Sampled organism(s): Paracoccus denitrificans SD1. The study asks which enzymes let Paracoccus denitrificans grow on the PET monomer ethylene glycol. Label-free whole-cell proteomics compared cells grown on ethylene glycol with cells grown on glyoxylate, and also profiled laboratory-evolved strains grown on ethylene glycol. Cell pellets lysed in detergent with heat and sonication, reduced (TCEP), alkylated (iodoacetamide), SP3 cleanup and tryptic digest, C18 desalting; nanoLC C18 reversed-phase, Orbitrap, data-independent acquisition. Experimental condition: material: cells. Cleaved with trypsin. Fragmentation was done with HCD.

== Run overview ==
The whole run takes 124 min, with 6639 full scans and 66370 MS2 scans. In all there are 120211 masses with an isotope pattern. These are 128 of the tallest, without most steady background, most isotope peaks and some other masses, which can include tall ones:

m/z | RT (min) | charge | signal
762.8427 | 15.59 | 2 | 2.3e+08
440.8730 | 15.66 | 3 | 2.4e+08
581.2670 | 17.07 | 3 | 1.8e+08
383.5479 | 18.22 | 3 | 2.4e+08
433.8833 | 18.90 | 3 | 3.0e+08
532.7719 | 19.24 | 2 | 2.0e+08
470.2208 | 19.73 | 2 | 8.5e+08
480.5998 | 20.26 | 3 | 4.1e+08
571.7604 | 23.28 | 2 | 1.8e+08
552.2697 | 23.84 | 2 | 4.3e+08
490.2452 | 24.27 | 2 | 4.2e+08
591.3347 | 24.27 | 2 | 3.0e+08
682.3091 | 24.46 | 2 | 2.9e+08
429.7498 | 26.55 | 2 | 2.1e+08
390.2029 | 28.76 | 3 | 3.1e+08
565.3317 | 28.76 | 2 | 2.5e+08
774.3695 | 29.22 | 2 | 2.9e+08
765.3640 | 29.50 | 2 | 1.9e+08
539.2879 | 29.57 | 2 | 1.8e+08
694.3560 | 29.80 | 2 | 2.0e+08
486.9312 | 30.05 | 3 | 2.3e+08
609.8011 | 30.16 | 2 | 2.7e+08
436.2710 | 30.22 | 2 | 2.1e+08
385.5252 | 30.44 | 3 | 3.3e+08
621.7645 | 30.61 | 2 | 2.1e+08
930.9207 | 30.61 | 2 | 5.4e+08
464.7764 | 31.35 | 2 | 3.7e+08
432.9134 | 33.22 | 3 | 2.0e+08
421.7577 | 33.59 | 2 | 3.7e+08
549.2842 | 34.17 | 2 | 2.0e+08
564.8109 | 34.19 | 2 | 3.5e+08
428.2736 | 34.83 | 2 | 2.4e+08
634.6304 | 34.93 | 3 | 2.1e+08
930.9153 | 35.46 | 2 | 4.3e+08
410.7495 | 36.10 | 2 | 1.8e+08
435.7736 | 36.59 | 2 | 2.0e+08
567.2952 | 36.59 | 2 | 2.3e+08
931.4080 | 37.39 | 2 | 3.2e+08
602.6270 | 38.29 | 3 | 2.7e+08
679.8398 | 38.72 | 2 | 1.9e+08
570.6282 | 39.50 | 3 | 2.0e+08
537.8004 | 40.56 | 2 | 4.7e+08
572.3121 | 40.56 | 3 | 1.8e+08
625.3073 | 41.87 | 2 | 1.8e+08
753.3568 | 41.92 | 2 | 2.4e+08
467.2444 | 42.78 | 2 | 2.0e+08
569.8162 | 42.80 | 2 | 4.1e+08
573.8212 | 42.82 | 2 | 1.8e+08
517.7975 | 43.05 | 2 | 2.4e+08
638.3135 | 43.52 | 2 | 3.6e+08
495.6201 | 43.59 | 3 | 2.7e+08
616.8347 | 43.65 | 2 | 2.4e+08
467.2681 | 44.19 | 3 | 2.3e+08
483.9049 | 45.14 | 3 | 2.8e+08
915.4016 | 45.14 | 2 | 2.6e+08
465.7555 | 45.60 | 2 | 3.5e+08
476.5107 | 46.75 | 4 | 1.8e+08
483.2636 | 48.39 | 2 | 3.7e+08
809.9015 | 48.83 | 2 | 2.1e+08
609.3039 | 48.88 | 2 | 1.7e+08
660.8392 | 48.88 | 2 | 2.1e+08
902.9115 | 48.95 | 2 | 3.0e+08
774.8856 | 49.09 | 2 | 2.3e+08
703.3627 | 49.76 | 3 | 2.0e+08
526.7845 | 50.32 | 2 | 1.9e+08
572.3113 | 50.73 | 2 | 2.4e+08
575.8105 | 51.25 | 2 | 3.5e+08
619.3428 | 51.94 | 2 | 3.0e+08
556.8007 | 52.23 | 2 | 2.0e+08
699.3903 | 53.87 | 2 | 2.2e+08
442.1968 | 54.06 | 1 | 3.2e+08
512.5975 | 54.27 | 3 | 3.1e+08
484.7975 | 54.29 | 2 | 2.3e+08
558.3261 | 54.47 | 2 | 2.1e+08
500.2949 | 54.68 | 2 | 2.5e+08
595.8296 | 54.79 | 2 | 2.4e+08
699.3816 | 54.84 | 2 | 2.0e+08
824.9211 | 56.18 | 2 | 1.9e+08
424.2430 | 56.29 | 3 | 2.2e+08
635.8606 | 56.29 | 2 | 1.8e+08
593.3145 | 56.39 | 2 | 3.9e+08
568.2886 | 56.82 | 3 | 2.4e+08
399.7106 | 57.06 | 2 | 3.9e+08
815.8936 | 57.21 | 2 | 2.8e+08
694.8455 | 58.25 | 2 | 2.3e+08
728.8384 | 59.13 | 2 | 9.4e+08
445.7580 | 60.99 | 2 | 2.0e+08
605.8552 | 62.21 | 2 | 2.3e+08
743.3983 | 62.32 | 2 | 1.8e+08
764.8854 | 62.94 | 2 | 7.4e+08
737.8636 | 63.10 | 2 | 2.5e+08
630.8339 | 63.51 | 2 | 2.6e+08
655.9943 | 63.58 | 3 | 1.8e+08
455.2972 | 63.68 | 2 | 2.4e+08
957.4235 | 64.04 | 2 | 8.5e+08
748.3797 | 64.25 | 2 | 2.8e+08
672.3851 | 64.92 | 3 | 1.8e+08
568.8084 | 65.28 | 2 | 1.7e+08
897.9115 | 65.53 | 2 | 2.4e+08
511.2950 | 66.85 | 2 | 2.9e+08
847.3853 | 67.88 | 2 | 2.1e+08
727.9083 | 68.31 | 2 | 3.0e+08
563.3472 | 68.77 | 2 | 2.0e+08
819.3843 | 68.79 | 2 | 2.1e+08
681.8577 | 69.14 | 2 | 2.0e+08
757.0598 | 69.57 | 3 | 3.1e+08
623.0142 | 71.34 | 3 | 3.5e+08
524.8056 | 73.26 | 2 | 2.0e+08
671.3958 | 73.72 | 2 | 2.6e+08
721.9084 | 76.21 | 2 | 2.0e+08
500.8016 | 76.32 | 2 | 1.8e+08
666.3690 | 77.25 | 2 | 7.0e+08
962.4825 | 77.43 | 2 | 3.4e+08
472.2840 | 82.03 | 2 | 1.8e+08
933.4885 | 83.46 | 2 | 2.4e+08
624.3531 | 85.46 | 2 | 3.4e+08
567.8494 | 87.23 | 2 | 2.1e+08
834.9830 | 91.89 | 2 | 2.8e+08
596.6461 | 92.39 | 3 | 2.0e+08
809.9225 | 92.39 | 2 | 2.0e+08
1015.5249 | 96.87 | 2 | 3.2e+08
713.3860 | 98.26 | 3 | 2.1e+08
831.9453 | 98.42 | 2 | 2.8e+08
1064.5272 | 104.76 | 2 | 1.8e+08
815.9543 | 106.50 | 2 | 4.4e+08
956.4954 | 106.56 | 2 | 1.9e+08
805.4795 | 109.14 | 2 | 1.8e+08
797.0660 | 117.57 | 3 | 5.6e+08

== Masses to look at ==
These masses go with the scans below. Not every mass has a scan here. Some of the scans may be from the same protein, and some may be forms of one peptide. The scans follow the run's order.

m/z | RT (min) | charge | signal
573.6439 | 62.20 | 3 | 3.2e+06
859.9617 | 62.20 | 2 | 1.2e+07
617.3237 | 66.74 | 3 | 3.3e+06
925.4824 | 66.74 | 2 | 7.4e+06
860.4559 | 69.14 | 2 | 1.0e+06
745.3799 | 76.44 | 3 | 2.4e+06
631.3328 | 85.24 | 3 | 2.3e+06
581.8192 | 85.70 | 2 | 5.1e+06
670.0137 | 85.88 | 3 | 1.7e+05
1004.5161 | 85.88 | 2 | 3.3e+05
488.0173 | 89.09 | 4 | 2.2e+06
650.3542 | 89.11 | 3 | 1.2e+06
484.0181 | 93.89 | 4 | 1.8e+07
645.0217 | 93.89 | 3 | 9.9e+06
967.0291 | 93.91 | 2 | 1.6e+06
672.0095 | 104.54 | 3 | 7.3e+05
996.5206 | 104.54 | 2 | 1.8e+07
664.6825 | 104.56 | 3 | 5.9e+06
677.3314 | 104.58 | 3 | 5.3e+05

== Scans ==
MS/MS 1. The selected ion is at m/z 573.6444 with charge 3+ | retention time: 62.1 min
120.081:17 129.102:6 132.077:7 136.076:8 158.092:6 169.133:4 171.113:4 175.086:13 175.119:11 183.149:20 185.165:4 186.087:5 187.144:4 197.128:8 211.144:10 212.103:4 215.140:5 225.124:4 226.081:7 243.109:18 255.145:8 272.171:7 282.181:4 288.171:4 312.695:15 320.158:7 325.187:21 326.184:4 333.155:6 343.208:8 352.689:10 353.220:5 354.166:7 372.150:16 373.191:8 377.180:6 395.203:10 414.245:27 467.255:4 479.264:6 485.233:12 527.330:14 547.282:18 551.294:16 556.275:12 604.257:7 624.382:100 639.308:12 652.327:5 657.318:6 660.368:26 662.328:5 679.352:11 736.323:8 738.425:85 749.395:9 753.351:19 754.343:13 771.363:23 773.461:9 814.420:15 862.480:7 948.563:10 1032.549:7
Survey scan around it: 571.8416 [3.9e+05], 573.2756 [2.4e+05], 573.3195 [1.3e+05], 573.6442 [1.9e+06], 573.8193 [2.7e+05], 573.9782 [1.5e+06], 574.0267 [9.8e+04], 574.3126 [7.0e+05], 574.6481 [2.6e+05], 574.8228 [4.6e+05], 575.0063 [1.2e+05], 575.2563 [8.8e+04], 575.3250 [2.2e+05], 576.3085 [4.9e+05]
Fragment assignments:
ion	m/z
y1 +R	175.12
y2 +P	272.17
y3 +A	343.21
y4 +A	414.25
y5 +L	527.33
y6 +P	624.38
y6^2+	312.70
y7 +N	738.43
y9 +PL	948.56
b2 +NQ	243.11
b3 +E	372.15
b4 +L	485.23
b5 +A	556.28
b6 +T	657.32
b7 +N	771.36
y1-NH3	158.09
y2-NH3	255.15
y3-NH3	326.18
b2-NH3	226.08
b6-H2O	639.31
b7-H2O	753.35
b7-NH3	754.34
PL-CO internal	183.15
PL internal	211.14
NP internal	212.10
PLA internal	282.18
NPL internal	325.19
PLAA internal	353.22
First choice: NQELATNPLNPLAAPR
Estimated confidence: secure, 99%
Source protein: DNA-directed RNA polymerase subunit beta' (rpoC, A1B017)

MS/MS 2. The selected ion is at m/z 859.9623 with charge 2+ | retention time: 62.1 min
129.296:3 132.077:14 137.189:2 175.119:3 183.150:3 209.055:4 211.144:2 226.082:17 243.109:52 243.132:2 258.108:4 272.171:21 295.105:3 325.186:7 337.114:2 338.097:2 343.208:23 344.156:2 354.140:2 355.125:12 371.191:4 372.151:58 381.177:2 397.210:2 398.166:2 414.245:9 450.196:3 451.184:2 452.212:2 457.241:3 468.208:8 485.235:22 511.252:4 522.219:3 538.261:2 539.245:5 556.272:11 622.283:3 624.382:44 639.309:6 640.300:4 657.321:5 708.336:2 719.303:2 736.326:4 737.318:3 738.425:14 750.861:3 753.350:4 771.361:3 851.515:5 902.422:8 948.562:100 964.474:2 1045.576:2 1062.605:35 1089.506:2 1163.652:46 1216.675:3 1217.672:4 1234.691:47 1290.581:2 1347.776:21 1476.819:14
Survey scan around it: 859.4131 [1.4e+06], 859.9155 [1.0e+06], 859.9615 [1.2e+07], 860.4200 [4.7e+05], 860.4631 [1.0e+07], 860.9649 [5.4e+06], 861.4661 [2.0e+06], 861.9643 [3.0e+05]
Same neutral mass as scan 1, at another charge and at about the same time. Shared peaks include scan 1's b7, y1, y2, y3, y4, y6, y7 and y9.
Fragment assignments:
ion	m/z
y1 +R	175.12
y2 +P	272.17
y3 +A	343.21
y4 +A	414.25
y6 +PL	624.38
y7 +N	738.43
y8 +L	851.52
y9 +P	948.56
y10 +N	1062.61
y11 +T	1163.65
y12 +A	1234.69
y13 +L	1347.78
y14 +E	1476.82
b2 +NQ	243.11
b3 +E	372.15
b4 +L	485.24
b5 +A	556.27
b6 +T	657.32
b7 +N	771.36
y10-NH3	1045.58
y12-H2O	1216.68
y12-NH3	1217.67
b2-NH3	226.08
b3-H2O	354.14
b3-NH3	355.13
b4-NH3	468.21
b5-H2O	538.26
b5-NH3	539.25
b6-H2O	639.31
b7-H2O	753.35
b9-NH3	964.47
a3	344.16
a4	457.24
PL-CO internal	183.15
PL internal	211.14
EL internal	243.13
QE internal	258.11
NPL internal	325.19
QEL internal	371.19
First choice: NQELATNPLNPLAAPR
Estimated confidence: secure, 99%
Source protein: DNA-directed RNA polymerase subunit beta' (rpoC, A1B017)

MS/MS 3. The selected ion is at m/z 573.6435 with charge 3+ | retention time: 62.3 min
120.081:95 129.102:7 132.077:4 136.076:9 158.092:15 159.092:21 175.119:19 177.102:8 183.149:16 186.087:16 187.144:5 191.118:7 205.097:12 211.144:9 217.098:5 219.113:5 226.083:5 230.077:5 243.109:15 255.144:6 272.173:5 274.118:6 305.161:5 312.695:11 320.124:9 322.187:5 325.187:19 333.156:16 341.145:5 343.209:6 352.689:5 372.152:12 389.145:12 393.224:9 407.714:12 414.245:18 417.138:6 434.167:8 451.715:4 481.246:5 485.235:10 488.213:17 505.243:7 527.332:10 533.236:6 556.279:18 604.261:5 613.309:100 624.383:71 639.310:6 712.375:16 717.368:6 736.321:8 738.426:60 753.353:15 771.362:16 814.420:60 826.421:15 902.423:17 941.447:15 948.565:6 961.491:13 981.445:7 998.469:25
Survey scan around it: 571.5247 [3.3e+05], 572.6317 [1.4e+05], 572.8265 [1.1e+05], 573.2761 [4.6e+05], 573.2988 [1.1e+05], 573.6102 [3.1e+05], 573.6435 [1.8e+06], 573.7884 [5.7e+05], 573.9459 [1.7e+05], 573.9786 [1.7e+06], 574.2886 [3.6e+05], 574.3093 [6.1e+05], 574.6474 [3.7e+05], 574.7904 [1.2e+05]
Same neutral mass as scan 2, at another charge and at about the same time. The peaks in common include scan 2's b7, y1, y2, y3, y4, y6, y7 and y9.
Fragment assignments:
ion	m/z
y1 +R	175.12
y2 +P	272.17
y3 +A	343.21
y4 +A	414.25
y5 +L	527.33
y6 +P	624.38
y6^2+	312.70
y7 +N	738.43
y9 +PL	948.57
b2 +NQ	243.11
b3 +E	372.15
b4 +L	485.24
b7 +ATN	771.36
y1-NH3	158.09
y2-NH3	255.14
b2-NH3	226.08
b6-H2O	639.31
b7-H2O	753.35
NPL internal	325.19
First choice: NQELATNPLNPLAAPR
Estimated confidence: secure, 99%
Source protein: DNA-directed RNA polymerase subunit beta' (rpoC, A1B017)
Probable second peptide in the scan: NAFPNELWR (2+), giving b2 186.09, b3 333.16, y5 717.37, y6 814.42, y7 961.49

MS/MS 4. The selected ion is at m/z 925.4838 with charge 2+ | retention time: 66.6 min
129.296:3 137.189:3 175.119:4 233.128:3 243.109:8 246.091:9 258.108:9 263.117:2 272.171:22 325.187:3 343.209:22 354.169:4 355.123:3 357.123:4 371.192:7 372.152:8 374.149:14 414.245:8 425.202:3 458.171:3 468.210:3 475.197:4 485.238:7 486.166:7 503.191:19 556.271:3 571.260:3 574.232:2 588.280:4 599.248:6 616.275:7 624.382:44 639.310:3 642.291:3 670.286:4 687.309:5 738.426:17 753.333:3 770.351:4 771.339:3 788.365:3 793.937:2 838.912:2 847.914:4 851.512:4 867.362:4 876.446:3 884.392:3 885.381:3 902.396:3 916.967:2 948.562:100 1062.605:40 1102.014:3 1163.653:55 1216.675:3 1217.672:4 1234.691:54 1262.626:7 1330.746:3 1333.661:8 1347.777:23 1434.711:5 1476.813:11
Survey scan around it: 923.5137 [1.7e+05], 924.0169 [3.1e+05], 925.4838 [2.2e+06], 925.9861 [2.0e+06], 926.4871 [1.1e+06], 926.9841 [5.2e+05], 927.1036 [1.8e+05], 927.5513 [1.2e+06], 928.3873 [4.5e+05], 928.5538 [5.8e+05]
Relative to scan 1, this peptide measures about 131.04 Da heavier. Shared peaks include scan 1's y1, y2, y3, y4, y6, y7 and y9. Shifted by that mass: that scan's b2 to 374.15 (b3 here), b3 to 503.19 (b4 here), b4 to 616.28 (b5 here), b5 to 687.31 (b6 here), b6 to 788.37 (b7 here).
Fragment assignments:
ion	m/z
y1 +R	175.12
y2 +P	272.17
y3 +A	343.21
y4 +A	414.25
y6 +PL	624.38
y7 +N	738.43
y8 +L	851.51
y9 +P	948.56
y10 +N	1062.61
y11 +T	1163.65
y12 +A	1234.69
y13 +L	1347.78
y14 +E	1476.81
b2 +MN	246.09
b3 +Q	374.15
b4 +E	503.19
b5 +L	616.28
b6 +A	687.31
b7 +T	788.37
b8 +N	902.40
y12-H2O	1216.68
y12-NH3	1217.67
y13-NH3	1330.75
y15-H2O^2+	793.94
b3-NH3	357.12
b4-NH3	486.17
b5-NH3	599.25
b6-NH3	670.29
b7-H2O	770.35
b7-NH3	771.34
b8-H2O	884.39
b8-NH3	885.38
a4	475.20
a5	588.28
p-NH3^2+	916.97
NQ internal	243.11
QE internal	258.11
NPL internal	325.19
QEL internal	371.19
NQE internal	372.15
NQEL internal	485.24
First choice: MNQELATNPLNPLAAPR
Estimated confidence: secure, 99%
Source protein: DNA-directed RNA polymerase subunit beta' (rpoC, A1B017)

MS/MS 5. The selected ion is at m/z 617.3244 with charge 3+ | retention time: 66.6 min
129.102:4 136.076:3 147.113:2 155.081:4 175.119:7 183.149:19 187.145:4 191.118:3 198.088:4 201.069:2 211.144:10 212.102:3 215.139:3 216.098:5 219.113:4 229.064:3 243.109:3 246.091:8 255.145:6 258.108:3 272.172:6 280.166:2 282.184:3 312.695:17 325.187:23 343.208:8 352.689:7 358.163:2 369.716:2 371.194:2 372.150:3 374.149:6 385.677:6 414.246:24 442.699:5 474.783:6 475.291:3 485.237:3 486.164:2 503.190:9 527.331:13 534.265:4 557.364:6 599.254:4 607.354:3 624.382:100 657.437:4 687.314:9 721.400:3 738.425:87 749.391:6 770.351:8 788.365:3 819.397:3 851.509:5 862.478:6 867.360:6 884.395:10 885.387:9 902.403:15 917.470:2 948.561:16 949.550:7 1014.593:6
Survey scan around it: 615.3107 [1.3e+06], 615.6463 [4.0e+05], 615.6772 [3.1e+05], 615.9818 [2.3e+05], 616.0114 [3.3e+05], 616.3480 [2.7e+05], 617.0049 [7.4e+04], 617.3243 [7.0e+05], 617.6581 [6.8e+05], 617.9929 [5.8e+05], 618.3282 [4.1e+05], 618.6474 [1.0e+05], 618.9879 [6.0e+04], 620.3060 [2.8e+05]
The same neutral mass as scan 4, at another charge and at about the same time. Shared peaks include scan 4's y1, y2, y3, y4, y6, y7, y8 and y9.
Fragment assignments:
ion	m/z
y1 +R	175.12
y2 +P	272.17
y3 +A	343.21
y4 +A	414.25
y5 +L	527.33
y6 +P	624.38
y6^2+	312.70
y7 +N	738.43
y7^2+	369.72
y8 +L	851.51
y9 +P	948.56
y9^2+	474.78
b2 +MN	246.09
b3 +Q	374.15
b4 +E	503.19
b6 +LA	687.31
b7 +T	788.37
b8 +N	902.40
y2-NH3	255.15
y6-NH3	607.35
y7-NH3	721.40
b2-NH3	229.06
b4-NH3	486.16
b5-NH3	599.25
b7-H2O	770.35
b8-H2O	884.40
PL-CO internal	183.15
TN-H2O internal	198.09
PL internal	211.14
NP internal	212.10
TN internal	216.10
NQ internal	243.11
QE internal	258.11
NPL internal	325.19
QEL internal	371.19
NQE internal	372.15
NQEL internal	485.24
First choice: MNQELATNPLNPLAAPR
Estimated confidence: secure, 99%
Source protein: DNA-directed RNA polymerase subunit beta' (rpoC, A1B017)

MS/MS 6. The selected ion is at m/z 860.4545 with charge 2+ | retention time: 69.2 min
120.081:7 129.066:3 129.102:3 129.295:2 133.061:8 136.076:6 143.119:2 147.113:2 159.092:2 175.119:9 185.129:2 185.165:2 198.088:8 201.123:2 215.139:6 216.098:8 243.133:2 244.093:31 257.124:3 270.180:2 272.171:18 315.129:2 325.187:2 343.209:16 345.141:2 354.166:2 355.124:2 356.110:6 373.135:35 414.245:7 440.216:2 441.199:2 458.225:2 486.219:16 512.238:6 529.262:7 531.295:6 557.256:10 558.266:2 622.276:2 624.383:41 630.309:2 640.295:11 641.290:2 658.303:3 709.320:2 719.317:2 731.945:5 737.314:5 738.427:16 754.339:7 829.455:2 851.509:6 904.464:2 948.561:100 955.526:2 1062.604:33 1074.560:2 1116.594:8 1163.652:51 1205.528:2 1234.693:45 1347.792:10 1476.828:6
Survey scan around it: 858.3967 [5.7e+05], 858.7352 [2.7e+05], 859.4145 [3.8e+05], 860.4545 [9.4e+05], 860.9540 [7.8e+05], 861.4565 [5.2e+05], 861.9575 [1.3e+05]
Compared with scan 1, the neutral mass is about 0.98 Da heavier. Shared peaks include that scan's y1, y2, y3, y4, y6, y7 and y9. Shifted by that mass: scan 1's b2 to 244.09, b3 to 373.14, b4 to 486.22, b5 to 557.26, b6 to 658.30.
Fragment assignments:
ion	m/z
y1 +R	175.12
y2 +P	272.17
y3 +A	343.21
y4 +A	414.25
y6 +PL	624.38
y7 +N	738.43
y8 +L	851.51
y9 +P	948.56
y10 +N	1062.60
y11 +T	1163.65
y12 +A	1234.69
y14 +EL	1476.83
b2 +N(deam)Q	244.09
b3 +E	373.14
b4 +L	486.22
b5 +A	557.26
b6 +T	658.30
b3-H2O	355.12
b3-NH3	356.11
b6-H2O	640.30
b7-H2O	754.34
a2	216.10
a3	345.14
a4	458.23
a5	529.26
a6	630.31
LA internal	185.13
EL-CO internal	215.14
EL internal	243.13
NPL internal	325.19
First choice: N(deam)QELATNPLNPLAAPR
Estimated confidence: secure, 98%
Source protein: DNA-directed RNA polymerase subunit beta' (rpoC, A1B017)

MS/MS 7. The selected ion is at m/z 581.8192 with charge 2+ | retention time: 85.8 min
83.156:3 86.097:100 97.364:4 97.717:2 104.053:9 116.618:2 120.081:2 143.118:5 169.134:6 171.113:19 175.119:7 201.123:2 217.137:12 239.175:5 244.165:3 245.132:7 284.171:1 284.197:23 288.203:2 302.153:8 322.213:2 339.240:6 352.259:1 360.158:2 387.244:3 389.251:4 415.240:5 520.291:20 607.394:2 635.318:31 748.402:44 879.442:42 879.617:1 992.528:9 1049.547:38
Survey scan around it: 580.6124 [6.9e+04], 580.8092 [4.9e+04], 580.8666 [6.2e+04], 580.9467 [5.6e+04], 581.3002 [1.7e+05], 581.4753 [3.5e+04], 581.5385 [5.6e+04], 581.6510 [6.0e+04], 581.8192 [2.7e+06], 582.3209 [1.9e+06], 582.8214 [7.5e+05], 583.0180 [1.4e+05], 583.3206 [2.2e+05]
Fragment assignments:
ion	m/z
y1 +R	175.12
y2 +L	288.20
y3 +T	389.25
y4 +M	520.29
y5 +D	635.32
y6 +L	748.40
y7 +M	879.44
y8 +L	992.53
y9 +G	1049.55
b2 +IG	171.11
b3 +L	284.20
b4 +M	415.24
a2	143.12
a4	387.24
LM-CO internal	217.14
LM internal	245.13
GLM internal	302.15
MLD internal	360.16
imm L/I	86.10
imm M	104.05
First choice: IGLMLDMTLR
Estimated confidence: secure, 99%
Source protein: DNA-directed RNA polymerase subunit beta' (rpoC, A1B017)

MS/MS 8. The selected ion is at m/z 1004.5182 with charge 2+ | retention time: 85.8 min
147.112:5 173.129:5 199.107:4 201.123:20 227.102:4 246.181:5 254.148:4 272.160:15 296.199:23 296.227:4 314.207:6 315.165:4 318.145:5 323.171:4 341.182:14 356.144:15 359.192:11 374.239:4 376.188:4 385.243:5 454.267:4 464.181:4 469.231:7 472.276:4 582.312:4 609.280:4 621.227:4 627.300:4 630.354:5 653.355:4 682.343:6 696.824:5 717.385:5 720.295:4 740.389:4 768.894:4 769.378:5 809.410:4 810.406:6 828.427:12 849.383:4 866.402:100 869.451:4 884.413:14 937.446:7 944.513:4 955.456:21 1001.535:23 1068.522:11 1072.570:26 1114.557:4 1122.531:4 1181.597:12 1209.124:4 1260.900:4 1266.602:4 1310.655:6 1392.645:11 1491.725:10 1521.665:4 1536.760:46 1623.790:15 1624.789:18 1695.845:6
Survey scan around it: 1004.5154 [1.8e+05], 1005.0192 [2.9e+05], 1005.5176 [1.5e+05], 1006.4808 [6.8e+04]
Fragment assignments:
ion	m/z
y1 +K	147.11
y2 +V	246.18
y6	682.34
y7 +W(ox)	884.41
y8 +A	955.46
y9 +L	1068.52
y10 +I	1181.60
y11 +E	1310.66
y13 +PE	1536.76
y13^2+	768.89
y14 +S	1623.79
b2 +IS	201.12
b3 +L	314.21
b4 +A	385.24
b5 +S	472.28
y7-H2O	866.40
y8-H2O	937.45
y10-H2O^2+	582.31
b3-H2O	296.20
b5-H2O	454.27
b8-H2O	809.41
a2	173.13
PE-CO internal	199.11
PE internal	227.10
SLA-H2O internal	254.15
SLA internal	272.16
PEE internal	356.14
SLAS internal	359.19
PEEI internal	469.23
y14 13C	1624.79
First choice: ISLASPEEILAW(ox)SYGEVK
Estimated confidence: probable, 90%
Source protein: DNA-directed RNA polymerase subunit beta' (rpoC, A1B017)

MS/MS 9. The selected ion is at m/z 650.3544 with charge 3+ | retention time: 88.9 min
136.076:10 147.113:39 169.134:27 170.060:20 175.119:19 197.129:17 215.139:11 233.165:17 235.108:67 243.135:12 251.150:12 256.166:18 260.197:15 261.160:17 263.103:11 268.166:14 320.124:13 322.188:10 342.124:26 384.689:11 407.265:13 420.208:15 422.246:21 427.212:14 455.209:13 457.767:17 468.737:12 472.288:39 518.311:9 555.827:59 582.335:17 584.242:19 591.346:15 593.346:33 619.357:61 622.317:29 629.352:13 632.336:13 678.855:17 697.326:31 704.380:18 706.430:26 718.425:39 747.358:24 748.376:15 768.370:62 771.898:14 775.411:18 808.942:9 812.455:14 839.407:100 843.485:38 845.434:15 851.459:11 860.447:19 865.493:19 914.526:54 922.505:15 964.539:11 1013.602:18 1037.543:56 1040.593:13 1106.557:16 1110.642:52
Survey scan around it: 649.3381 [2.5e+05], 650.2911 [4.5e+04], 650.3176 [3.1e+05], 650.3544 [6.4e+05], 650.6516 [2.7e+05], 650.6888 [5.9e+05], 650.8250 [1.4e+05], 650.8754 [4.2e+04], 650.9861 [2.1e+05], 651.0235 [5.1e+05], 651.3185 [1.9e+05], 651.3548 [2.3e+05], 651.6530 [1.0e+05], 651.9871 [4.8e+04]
Fragment assignments:
ion	m/z
y1 +K	147.11
y2 +L	260.20
y3 +F	407.27
y4 +W	593.35
y5 +I	706.43
y6 +H	843.49
y6^2+	422.25
y7 +A	914.53
y7^2+	457.77
y8 +V	1013.60
y9 +P	1110.64
y9^2+	555.83
y10^2+ +A	591.35
y15^3+	582.34
b3 +M(ox)GH	342.12
b4 +I	455.21
b5 +E	584.24
b6 +L	697.33
b7 +A	768.37
b7^2+	384.69
b8 +A	839.41
b8^2+	420.21
b9^2+ +P	468.74
b11 +VA	1106.56
b12^2+ +H	622.32
b13^2+ +I	678.86
b14^2+ +W	771.90
b15^2+ +F	845.43
b8-CH4SO	775.41
a4	427.21
PV-CO internal	169.13
PV internal	197.13
IE-CO internal	215.14
FL-CO internal	233.17
IE internal	243.14
HI internal	251.15
LAA internal	256.17
FL internal	261.16
APV internal	268.17
AHI internal	322.19
PVAHI internal	518.31
First choice: M(ox)GHIELAAPVAHIWFLK
Estimated confidence: secure, 99%
Source protein: DNA-directed RNA polymerase subunit beta' (rpoC, A1B017)

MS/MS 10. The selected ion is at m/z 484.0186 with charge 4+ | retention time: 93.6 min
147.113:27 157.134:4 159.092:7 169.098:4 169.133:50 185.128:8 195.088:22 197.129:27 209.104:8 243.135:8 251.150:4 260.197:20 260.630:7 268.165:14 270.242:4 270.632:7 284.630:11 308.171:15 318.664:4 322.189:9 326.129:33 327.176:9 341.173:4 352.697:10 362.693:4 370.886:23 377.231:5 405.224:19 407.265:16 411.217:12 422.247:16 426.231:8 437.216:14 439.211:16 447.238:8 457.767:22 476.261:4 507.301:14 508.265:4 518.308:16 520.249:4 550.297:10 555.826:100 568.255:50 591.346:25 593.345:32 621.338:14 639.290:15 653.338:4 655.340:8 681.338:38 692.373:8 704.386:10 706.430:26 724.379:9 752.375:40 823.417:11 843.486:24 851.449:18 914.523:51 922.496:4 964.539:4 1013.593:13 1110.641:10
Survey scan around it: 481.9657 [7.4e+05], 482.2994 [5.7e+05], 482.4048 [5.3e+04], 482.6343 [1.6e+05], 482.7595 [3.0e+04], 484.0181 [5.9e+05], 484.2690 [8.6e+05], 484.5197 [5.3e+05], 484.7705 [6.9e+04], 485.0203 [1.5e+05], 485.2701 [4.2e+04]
Compared with scan 9, this peptide measures about 16.00 Da lighter. Recurring here: scan 9's y6, y6^2+, y7, y7^2+, y8, y9, y9^2+ and y10^2+. Shifted by that mass: scan 9's b3 to 326.13, b4 to 439.21, b5 to 568.26, b6 to 681.34, b7 to 752.38.
Fragment assignments:
ion	m/z
y1 +K	147.11
y2 +L	260.20
y3 +F	407.27
y4 +W	593.35
y5 +I	706.43
y6 +H	843.49
y6^2+	422.25
y7 +A	914.52
y7^2+	457.77
y8 +V	1013.59
y8^2+	507.30
y9 +P	1110.64
y9^2+	555.83
y9^3+	370.89
y10^2+ +A	591.35
b3 +MGH	326.13
b4 +I	439.21
b5 +E	568.26
b5^2+	284.63
b6 +L	681.34
b6^2+	341.17
b7 +A	752.38
b8 +A	823.42
a4	411.22
a7	724.38
LA-CO internal	157.13
AP internal	169.10
PV-CO internal	169.13
LA internal	185.13
GH internal	195.09
PV internal	197.13
AH internal	209.10
IE internal	243.14
HI internal	251.15
APV internal	268.17
GHI internal	308.17
AHI internal	322.19
PVAH internal	405.22
GHIE internal	437.22
IWF internal	447.24
AHIW internal	508.27
PVAHI internal	518.31
PVAHIW internal	704.39
imm W	159.09
First choice: MGHIELAAPVAHIWFLK
Estimated confidence: secure, 99%
Source protein: DNA-directed RNA polymerase subunit beta' (rpoC, A1B017)

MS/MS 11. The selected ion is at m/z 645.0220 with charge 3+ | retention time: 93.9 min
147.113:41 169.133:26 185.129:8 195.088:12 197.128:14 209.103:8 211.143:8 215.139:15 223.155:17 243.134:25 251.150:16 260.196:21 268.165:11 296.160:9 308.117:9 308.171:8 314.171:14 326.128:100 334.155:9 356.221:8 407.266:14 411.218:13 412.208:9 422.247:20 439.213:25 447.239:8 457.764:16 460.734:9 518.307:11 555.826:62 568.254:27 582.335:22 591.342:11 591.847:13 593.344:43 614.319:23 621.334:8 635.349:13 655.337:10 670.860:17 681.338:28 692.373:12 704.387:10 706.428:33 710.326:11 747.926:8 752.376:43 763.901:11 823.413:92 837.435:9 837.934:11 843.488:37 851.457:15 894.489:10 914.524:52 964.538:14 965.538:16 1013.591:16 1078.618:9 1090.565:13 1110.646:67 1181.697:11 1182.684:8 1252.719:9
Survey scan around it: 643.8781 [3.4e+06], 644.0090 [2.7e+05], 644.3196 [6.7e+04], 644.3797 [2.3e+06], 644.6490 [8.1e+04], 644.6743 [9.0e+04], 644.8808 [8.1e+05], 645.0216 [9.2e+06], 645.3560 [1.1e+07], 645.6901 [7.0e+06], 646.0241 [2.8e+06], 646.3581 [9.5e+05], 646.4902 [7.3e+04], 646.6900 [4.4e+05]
Same neutral mass as scan 10, at another charge and at about the same time. The peaks in common include that scan's y6, y6^2+, y7, y7^2+, y8, y9, y9^2+ and y10^2+.
Fragment assignments:
ion	m/z
y1 +K	147.11
y2 +L	260.20
y3 +F	407.27
y4 +W	593.34
y5 +I	706.43
y6 +H	843.49
y6^2+	422.25
y7 +A	914.52
y7^2+	457.76
y8 +V	1013.59
y9 +P	1110.65
y9^2+	555.83
y10^2+ +A	591.34
y11 +A	1252.72
y13^2+ +EL	747.93
y15^3+ +HI	582.34
b3 +MGH	326.13
b4 +I	439.21
b5 +E	568.25
b6 +L	681.34
b7 +A	752.38
b8 +A	823.41
b8^2+	412.21
b9^2+ +P	460.73
b11 +VA	1090.57
b12^2+ +H	614.32
b13^2+ +I	670.86
b14^2+ +W	763.90
b15^2+ +F	837.44
b3-H2O	308.12
a4	411.22
PV-CO internal	169.13
LA internal	185.13
GH internal	195.09
PV internal	197.13
AH internal	209.10
IE-CO internal	215.14
HI-CO internal	223.16
IE internal	243.13
HI internal	251.15
APV internal	268.17
ELA-H2O internal	296.16
GHI internal	308.17
ELA internal	314.17
WF internal	334.16
IWF internal	447.24
PVAHI internal	518.31
PVAHIW internal	704.39
y10^2+ 13C	591.85
b15^2+ 13C	837.93
First choice: MGHIELAAPVAHIWFLK
Estimated confidence: secure, 99%
Source protein: DNA-directed RNA polymerase subunit beta' (rpoC, A1B017)

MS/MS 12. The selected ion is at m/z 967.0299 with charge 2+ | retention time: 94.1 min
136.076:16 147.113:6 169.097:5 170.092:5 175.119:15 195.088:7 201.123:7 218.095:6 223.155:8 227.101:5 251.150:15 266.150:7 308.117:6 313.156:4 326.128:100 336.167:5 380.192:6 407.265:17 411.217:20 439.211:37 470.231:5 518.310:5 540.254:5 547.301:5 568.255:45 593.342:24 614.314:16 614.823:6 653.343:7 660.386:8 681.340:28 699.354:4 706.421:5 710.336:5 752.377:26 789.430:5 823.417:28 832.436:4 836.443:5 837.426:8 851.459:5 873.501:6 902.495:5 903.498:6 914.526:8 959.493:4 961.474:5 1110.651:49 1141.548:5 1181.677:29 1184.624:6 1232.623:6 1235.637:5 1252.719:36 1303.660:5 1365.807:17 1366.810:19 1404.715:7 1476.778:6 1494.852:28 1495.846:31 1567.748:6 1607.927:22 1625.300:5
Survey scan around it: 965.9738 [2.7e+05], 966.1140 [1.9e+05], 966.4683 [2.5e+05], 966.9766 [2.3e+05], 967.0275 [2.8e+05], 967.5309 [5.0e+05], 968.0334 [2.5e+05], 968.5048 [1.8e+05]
Same neutral mass as scan 10, at another charge. Shared peaks include scan 10's b7, b8, y1, y3, y4, y5, y7 and y9.
Fragment assignments:
ion	m/z
y1 +K	147.11
y3 +FL	407.27
y4 +W	593.34
y5 +I	706.42
y7 +AH	914.53
y9 +PV	1110.65
y10 +A	1181.68
y11 +A	1252.72
y12 +L	1365.81
y13 +E	1494.85
y14 +I	1607.93
b3 +MGH	326.13
b4 +I	439.21
b5 +E	568.26
b6 +L	681.34
b7 +A	752.38
b8 +A	823.42
b12^2+	614.31
b15^2+ +IWF	837.43
b3-H2O	308.12
a4	411.22
a6	653.34
AP internal	169.10
GH internal	195.09
HI-CO internal	223.16
HI internal	251.15
HIE internal	380.19
PVAHI internal	518.31
y12 13C	1366.81
y13 13C	1495.85
First choice: MGHIELAAPVAHIWFLK
Estimated confidence: secure, 99%
Source protein: DNA-directed RNA polymerase subunit beta' (rpoC, A1B017)

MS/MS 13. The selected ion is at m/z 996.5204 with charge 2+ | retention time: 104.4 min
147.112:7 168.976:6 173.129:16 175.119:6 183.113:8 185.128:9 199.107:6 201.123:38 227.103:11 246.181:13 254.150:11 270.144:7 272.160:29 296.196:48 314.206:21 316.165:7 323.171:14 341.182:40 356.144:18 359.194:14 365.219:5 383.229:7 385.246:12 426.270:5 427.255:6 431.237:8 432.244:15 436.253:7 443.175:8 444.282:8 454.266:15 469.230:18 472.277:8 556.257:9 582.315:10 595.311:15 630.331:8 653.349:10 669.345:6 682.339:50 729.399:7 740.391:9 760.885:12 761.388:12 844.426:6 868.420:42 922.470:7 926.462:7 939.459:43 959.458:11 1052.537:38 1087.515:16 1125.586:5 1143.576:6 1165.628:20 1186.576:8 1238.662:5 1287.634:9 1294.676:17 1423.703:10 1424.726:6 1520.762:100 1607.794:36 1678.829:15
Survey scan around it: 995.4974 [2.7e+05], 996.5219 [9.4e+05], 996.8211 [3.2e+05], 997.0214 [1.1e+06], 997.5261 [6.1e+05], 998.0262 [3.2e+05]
Relative to scan 8, this peptide measures about 16.00 Da lighter. Recurring here: that scan's b2, b3, b4, b5, y1, y2 and y6. Shifted by that mass: that scan's y7 to 868.42, y8 to 939.46, y9 to 1052.54, y11 to 1294.68, y13 to 1520.76.
Fragment assignments:
ion	m/z
y1 +K	147.11
y2 +V	246.18
y4 +GE	432.24
y5 +Y	595.31
y6 +S	682.34
y7 +W	868.42
y8 +A	939.46
y9 +L	1052.54
y10 +I	1165.63
y11 +E	1294.68
y12 +E	1423.70
y13 +P	1520.76
y13^2+	760.89
y14 +S	1607.79
y15 +A	1678.83
b2 +IS	201.12
b3 +L	314.21
b4 +A	385.25
b5 +S	472.28
b2-H2O	183.11
b3-H2O	296.20
b5-H2O	454.27
a2	173.13
a5	444.28
LA internal	185.13
PE-CO internal	199.11
PE internal	227.10
SLA-H2O internal	254.15
SLA internal	272.16
PEE internal	356.14
SLAS internal	359.19
EILA internal	427.26
SPEE internal	443.18
PEEI internal	469.23
PEEIL internal	582.32
PEEILA internal	653.35
y13^2+ 13C	761.39
First choice: ISLASPEEILAWSYGEVK
Estimated confidence: secure, 99%
Source protein: DNA-directed RNA polymerase subunit beta' (rpoC, A1B017)

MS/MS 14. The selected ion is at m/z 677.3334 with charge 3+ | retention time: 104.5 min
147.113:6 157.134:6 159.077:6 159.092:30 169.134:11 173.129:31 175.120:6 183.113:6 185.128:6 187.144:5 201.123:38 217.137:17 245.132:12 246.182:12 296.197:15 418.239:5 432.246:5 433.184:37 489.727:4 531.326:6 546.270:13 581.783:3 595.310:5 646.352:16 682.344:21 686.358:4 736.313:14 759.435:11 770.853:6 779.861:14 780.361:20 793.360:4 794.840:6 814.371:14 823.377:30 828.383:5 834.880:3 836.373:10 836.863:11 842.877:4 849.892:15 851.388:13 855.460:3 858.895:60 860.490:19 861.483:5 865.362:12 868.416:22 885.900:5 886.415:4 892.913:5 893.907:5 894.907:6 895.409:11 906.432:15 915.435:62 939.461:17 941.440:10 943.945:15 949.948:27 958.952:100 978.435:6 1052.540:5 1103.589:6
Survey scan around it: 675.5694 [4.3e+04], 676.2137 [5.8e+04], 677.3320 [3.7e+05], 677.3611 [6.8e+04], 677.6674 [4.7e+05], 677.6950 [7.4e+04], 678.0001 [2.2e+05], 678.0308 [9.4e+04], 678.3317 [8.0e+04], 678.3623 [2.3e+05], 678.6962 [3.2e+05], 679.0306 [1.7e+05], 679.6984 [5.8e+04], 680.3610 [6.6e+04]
Relative to scan 13, the neutral mass is about 37.95 Da heavier. The peaks in common include that scan's y1, y2, y4, y5, y6, y7, y8 and y9. Moved by the same mass, divided by the ion's charge: that scan's y13^2+ to 779.86.
Fragment assignments:
ion	m/z
y1 +K	147.11
y2 +V	246.18
y4 +GE	432.25
y5 +Y	595.31
y6 +S	682.34
y7 +W	868.42
y8 +A	939.46
y9 +L	1052.54
y13^2+	779.86
y14^2+ +S	823.38
y15^2+ +A	858.90
y16^2+ +L	915.44
y17^2+ +S	958.95
b2 +IS	201.12
b7	736.31
b8 +E	865.36
b9 +I	978.44
y7-NH3	851.39
y13-H2O^2+	770.85
y14-H2O^2+	814.37
y15-H2O^2+	849.89
y16-H2O^2+	906.43
y17-H2O^2+	949.95
b2-H2O	183.11
b3-H2O	296.20
a2	173.13
LA-CO internal	157.13
AS internal	159.08
LA internal	185.13
imm W	159.09
y13^2+ 13C	780.36
First choice: ISLASPEEILAWSYGEVK with a potassium ion in place of a proton (+37.956 Da); the site is not settled
Estimated confidence: probable, 90%
Source protein: DNA-directed RNA polymerase subunit beta' (rpoC, A1B017)

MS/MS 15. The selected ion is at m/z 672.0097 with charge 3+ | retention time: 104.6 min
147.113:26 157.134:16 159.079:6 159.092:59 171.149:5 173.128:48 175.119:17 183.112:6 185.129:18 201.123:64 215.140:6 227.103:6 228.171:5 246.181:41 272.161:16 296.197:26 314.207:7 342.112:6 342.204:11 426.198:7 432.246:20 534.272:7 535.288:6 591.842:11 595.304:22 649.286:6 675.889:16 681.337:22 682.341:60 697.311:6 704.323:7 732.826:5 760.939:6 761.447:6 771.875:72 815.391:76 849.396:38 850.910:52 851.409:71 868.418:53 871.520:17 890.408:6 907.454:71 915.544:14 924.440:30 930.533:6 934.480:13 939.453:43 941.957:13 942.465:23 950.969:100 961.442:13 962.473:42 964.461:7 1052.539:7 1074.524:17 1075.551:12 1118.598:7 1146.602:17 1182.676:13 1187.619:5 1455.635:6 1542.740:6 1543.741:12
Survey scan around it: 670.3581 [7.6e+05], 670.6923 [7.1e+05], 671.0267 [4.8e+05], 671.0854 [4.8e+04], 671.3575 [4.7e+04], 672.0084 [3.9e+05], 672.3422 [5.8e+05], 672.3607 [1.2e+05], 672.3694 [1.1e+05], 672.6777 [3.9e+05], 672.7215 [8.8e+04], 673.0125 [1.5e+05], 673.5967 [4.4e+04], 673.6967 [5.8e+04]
Compared with scan 13, this peptide measures about 21.98 Da heavier. Recurring here: that scan's y1, y2, y4, y5, y6, y7, y8 and y9. Moved by the same mass, divided by the ion's charge: that scan's y13 to 1542.74, y13^2+ to 771.88.
Fragment assignments:
ion	m/z
y1 +K	147.11
y2 +V	246.18
y4 +GE	432.25
y5 +Y	595.30
y6 +S	682.34
y7 +W	868.42
y8 +A	939.45
y9 +L	1052.54
y13	1542.74
y13^2+	771.88
y14^2+ +S	815.39
y15^2+ +A	850.91
y16^2+ +L	907.45
y17^2+ +S	950.97
b2 +IS	201.12
b3 +L	314.21
b8	849.40
b9 +I	962.47
b11 +LA	1146.60
y2-H2O	228.17
y7-NH3^2+	426.20
y17-H2O^2+	941.96
b2-H2O	183.11
b3-H2O	296.20
a2	173.13
a9	934.48
LA-CO internal	157.13
LA internal	185.13
SLA internal	272.16
imm W	159.09
y15^2+ 13C	851.41
y17-H2O^2+ 13C	942.47
First choice: ISLASPEEILAWSYGEVK with a sodium ion in place of a proton (+21.982 Da) (unlocalised)
Estimated confidence: probable, 90%
Source protein: DNA-directed RNA polymerase subunit beta' (rpoC, A1B017)

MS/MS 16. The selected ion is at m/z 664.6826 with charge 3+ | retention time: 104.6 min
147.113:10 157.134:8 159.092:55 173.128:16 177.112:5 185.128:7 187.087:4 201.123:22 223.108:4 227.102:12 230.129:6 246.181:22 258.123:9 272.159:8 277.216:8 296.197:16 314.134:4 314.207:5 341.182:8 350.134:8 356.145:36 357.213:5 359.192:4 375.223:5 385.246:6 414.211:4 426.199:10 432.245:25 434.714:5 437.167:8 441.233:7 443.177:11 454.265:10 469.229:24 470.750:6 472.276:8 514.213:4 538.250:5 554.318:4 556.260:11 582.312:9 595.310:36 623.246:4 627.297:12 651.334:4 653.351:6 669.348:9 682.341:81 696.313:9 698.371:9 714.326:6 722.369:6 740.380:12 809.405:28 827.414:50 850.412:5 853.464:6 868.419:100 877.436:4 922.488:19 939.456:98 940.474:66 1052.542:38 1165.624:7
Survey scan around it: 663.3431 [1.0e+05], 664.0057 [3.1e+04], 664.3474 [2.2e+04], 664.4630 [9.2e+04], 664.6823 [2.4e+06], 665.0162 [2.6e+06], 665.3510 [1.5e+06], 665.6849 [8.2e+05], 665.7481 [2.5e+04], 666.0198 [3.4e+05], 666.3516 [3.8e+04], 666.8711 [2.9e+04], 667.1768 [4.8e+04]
The same neutral mass as scan 13, at another charge and at about the same time. Recurring here: that scan's y2, y4, y5, y6, y7, y8, y9 and y10.
Fragment assignments:
ion	m/z
y1 +K	147.11
y2 +V	246.18
y3 +E	375.22
y4 +G	432.25
y5 +Y	595.31
y6 +S	682.34
y7 +W	868.42
y7^2+	434.71
y8 +A	939.46
y9 +L	1052.54
y10 +I	1165.62
b2 +IS	201.12
b3 +L	314.21
b4 +A	385.25
b5 +S	472.28
b7 +PE	698.37
b8 +E	827.41
y3-H2O	357.21
y7-H2O	850.41
y7-NH3^2+	426.20
b3-H2O	296.20
b5-H2O	454.27
b8-H2O	809.41
b9-H2O	922.49
a2	173.13
LA-CO internal	157.13
LA internal	185.13
PE internal	227.10
AW-CO internal	230.13
AW internal	258.12
SLA internal	272.16
SPE internal	314.13
YGE internal	350.13
PEE internal	356.15
SLAS internal	359.19
SYGE internal	437.17
SPEE internal	443.18
PEEI internal	469.23
PEEIL internal	582.31
PEEILA internal	653.35
imm W	159.09
First choice: ISLASPEEILAWSYGEVK
Estimated confidence: secure, 99%
Source protein: DNA-directed RNA polymerase subunit beta' (rpoC, A1B017)

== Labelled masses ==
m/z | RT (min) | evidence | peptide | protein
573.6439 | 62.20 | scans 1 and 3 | NQELATNPLNPLAAPR | rpoC
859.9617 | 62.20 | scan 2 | NQELATNPLNPLAAPR | rpoC
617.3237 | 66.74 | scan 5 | MNQELATNPLNPLAAPR | rpoC
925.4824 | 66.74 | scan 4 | MNQELATNPLNPLAAPR | rpoC
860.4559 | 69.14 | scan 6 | N(deam)QELATNPLNPLAAPR | rpoC
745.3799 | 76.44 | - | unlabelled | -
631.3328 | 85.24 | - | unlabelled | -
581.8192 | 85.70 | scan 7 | IGLMLDMTLR | rpoC
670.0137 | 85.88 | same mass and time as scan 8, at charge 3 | ISLASPEEILAW(ox)SYGEVK | rpoC
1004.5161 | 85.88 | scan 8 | ISLASPEEILAW(ox)SYGEVK | rpoC
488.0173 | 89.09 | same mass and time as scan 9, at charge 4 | M(ox)GHIELAAPVAHIWFLK | rpoC
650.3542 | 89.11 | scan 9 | M(ox)GHIELAAPVAHIWFLK | rpoC
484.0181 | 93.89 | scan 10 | MGHIELAAPVAHIWFLK | rpoC
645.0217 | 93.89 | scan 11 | MGHIELAAPVAHIWFLK | rpoC
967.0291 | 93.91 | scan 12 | MGHIELAAPVAHIWFLK | rpoC
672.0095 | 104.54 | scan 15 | ISLASPEEILAWSYGEVK + a sodium ion in place of a proton (+21.982 Da) (site open) | rpoC
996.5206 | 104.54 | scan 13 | ISLASPEEILAWSYGEVK | rpoC
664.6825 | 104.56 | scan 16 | ISLASPEEILAWSYGEVK | rpoC
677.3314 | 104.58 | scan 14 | ISLASPEEILAWSYGEVK, carrying a potassium ion in place of a proton (+37.956 Da) at an undetermined site | rpoC

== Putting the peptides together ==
- Scans 1, 2, 3, 4, 5, 6, 7, 8, 9, 10, 11, 12, 13, 14, 15 and 16: 5 peptides of DNA-directed RNA polymerase subunit beta' (rpoC, A1B017). These scans cover residues 1-17, 24-41, 104-120 and 126-135 of its 1402 residues.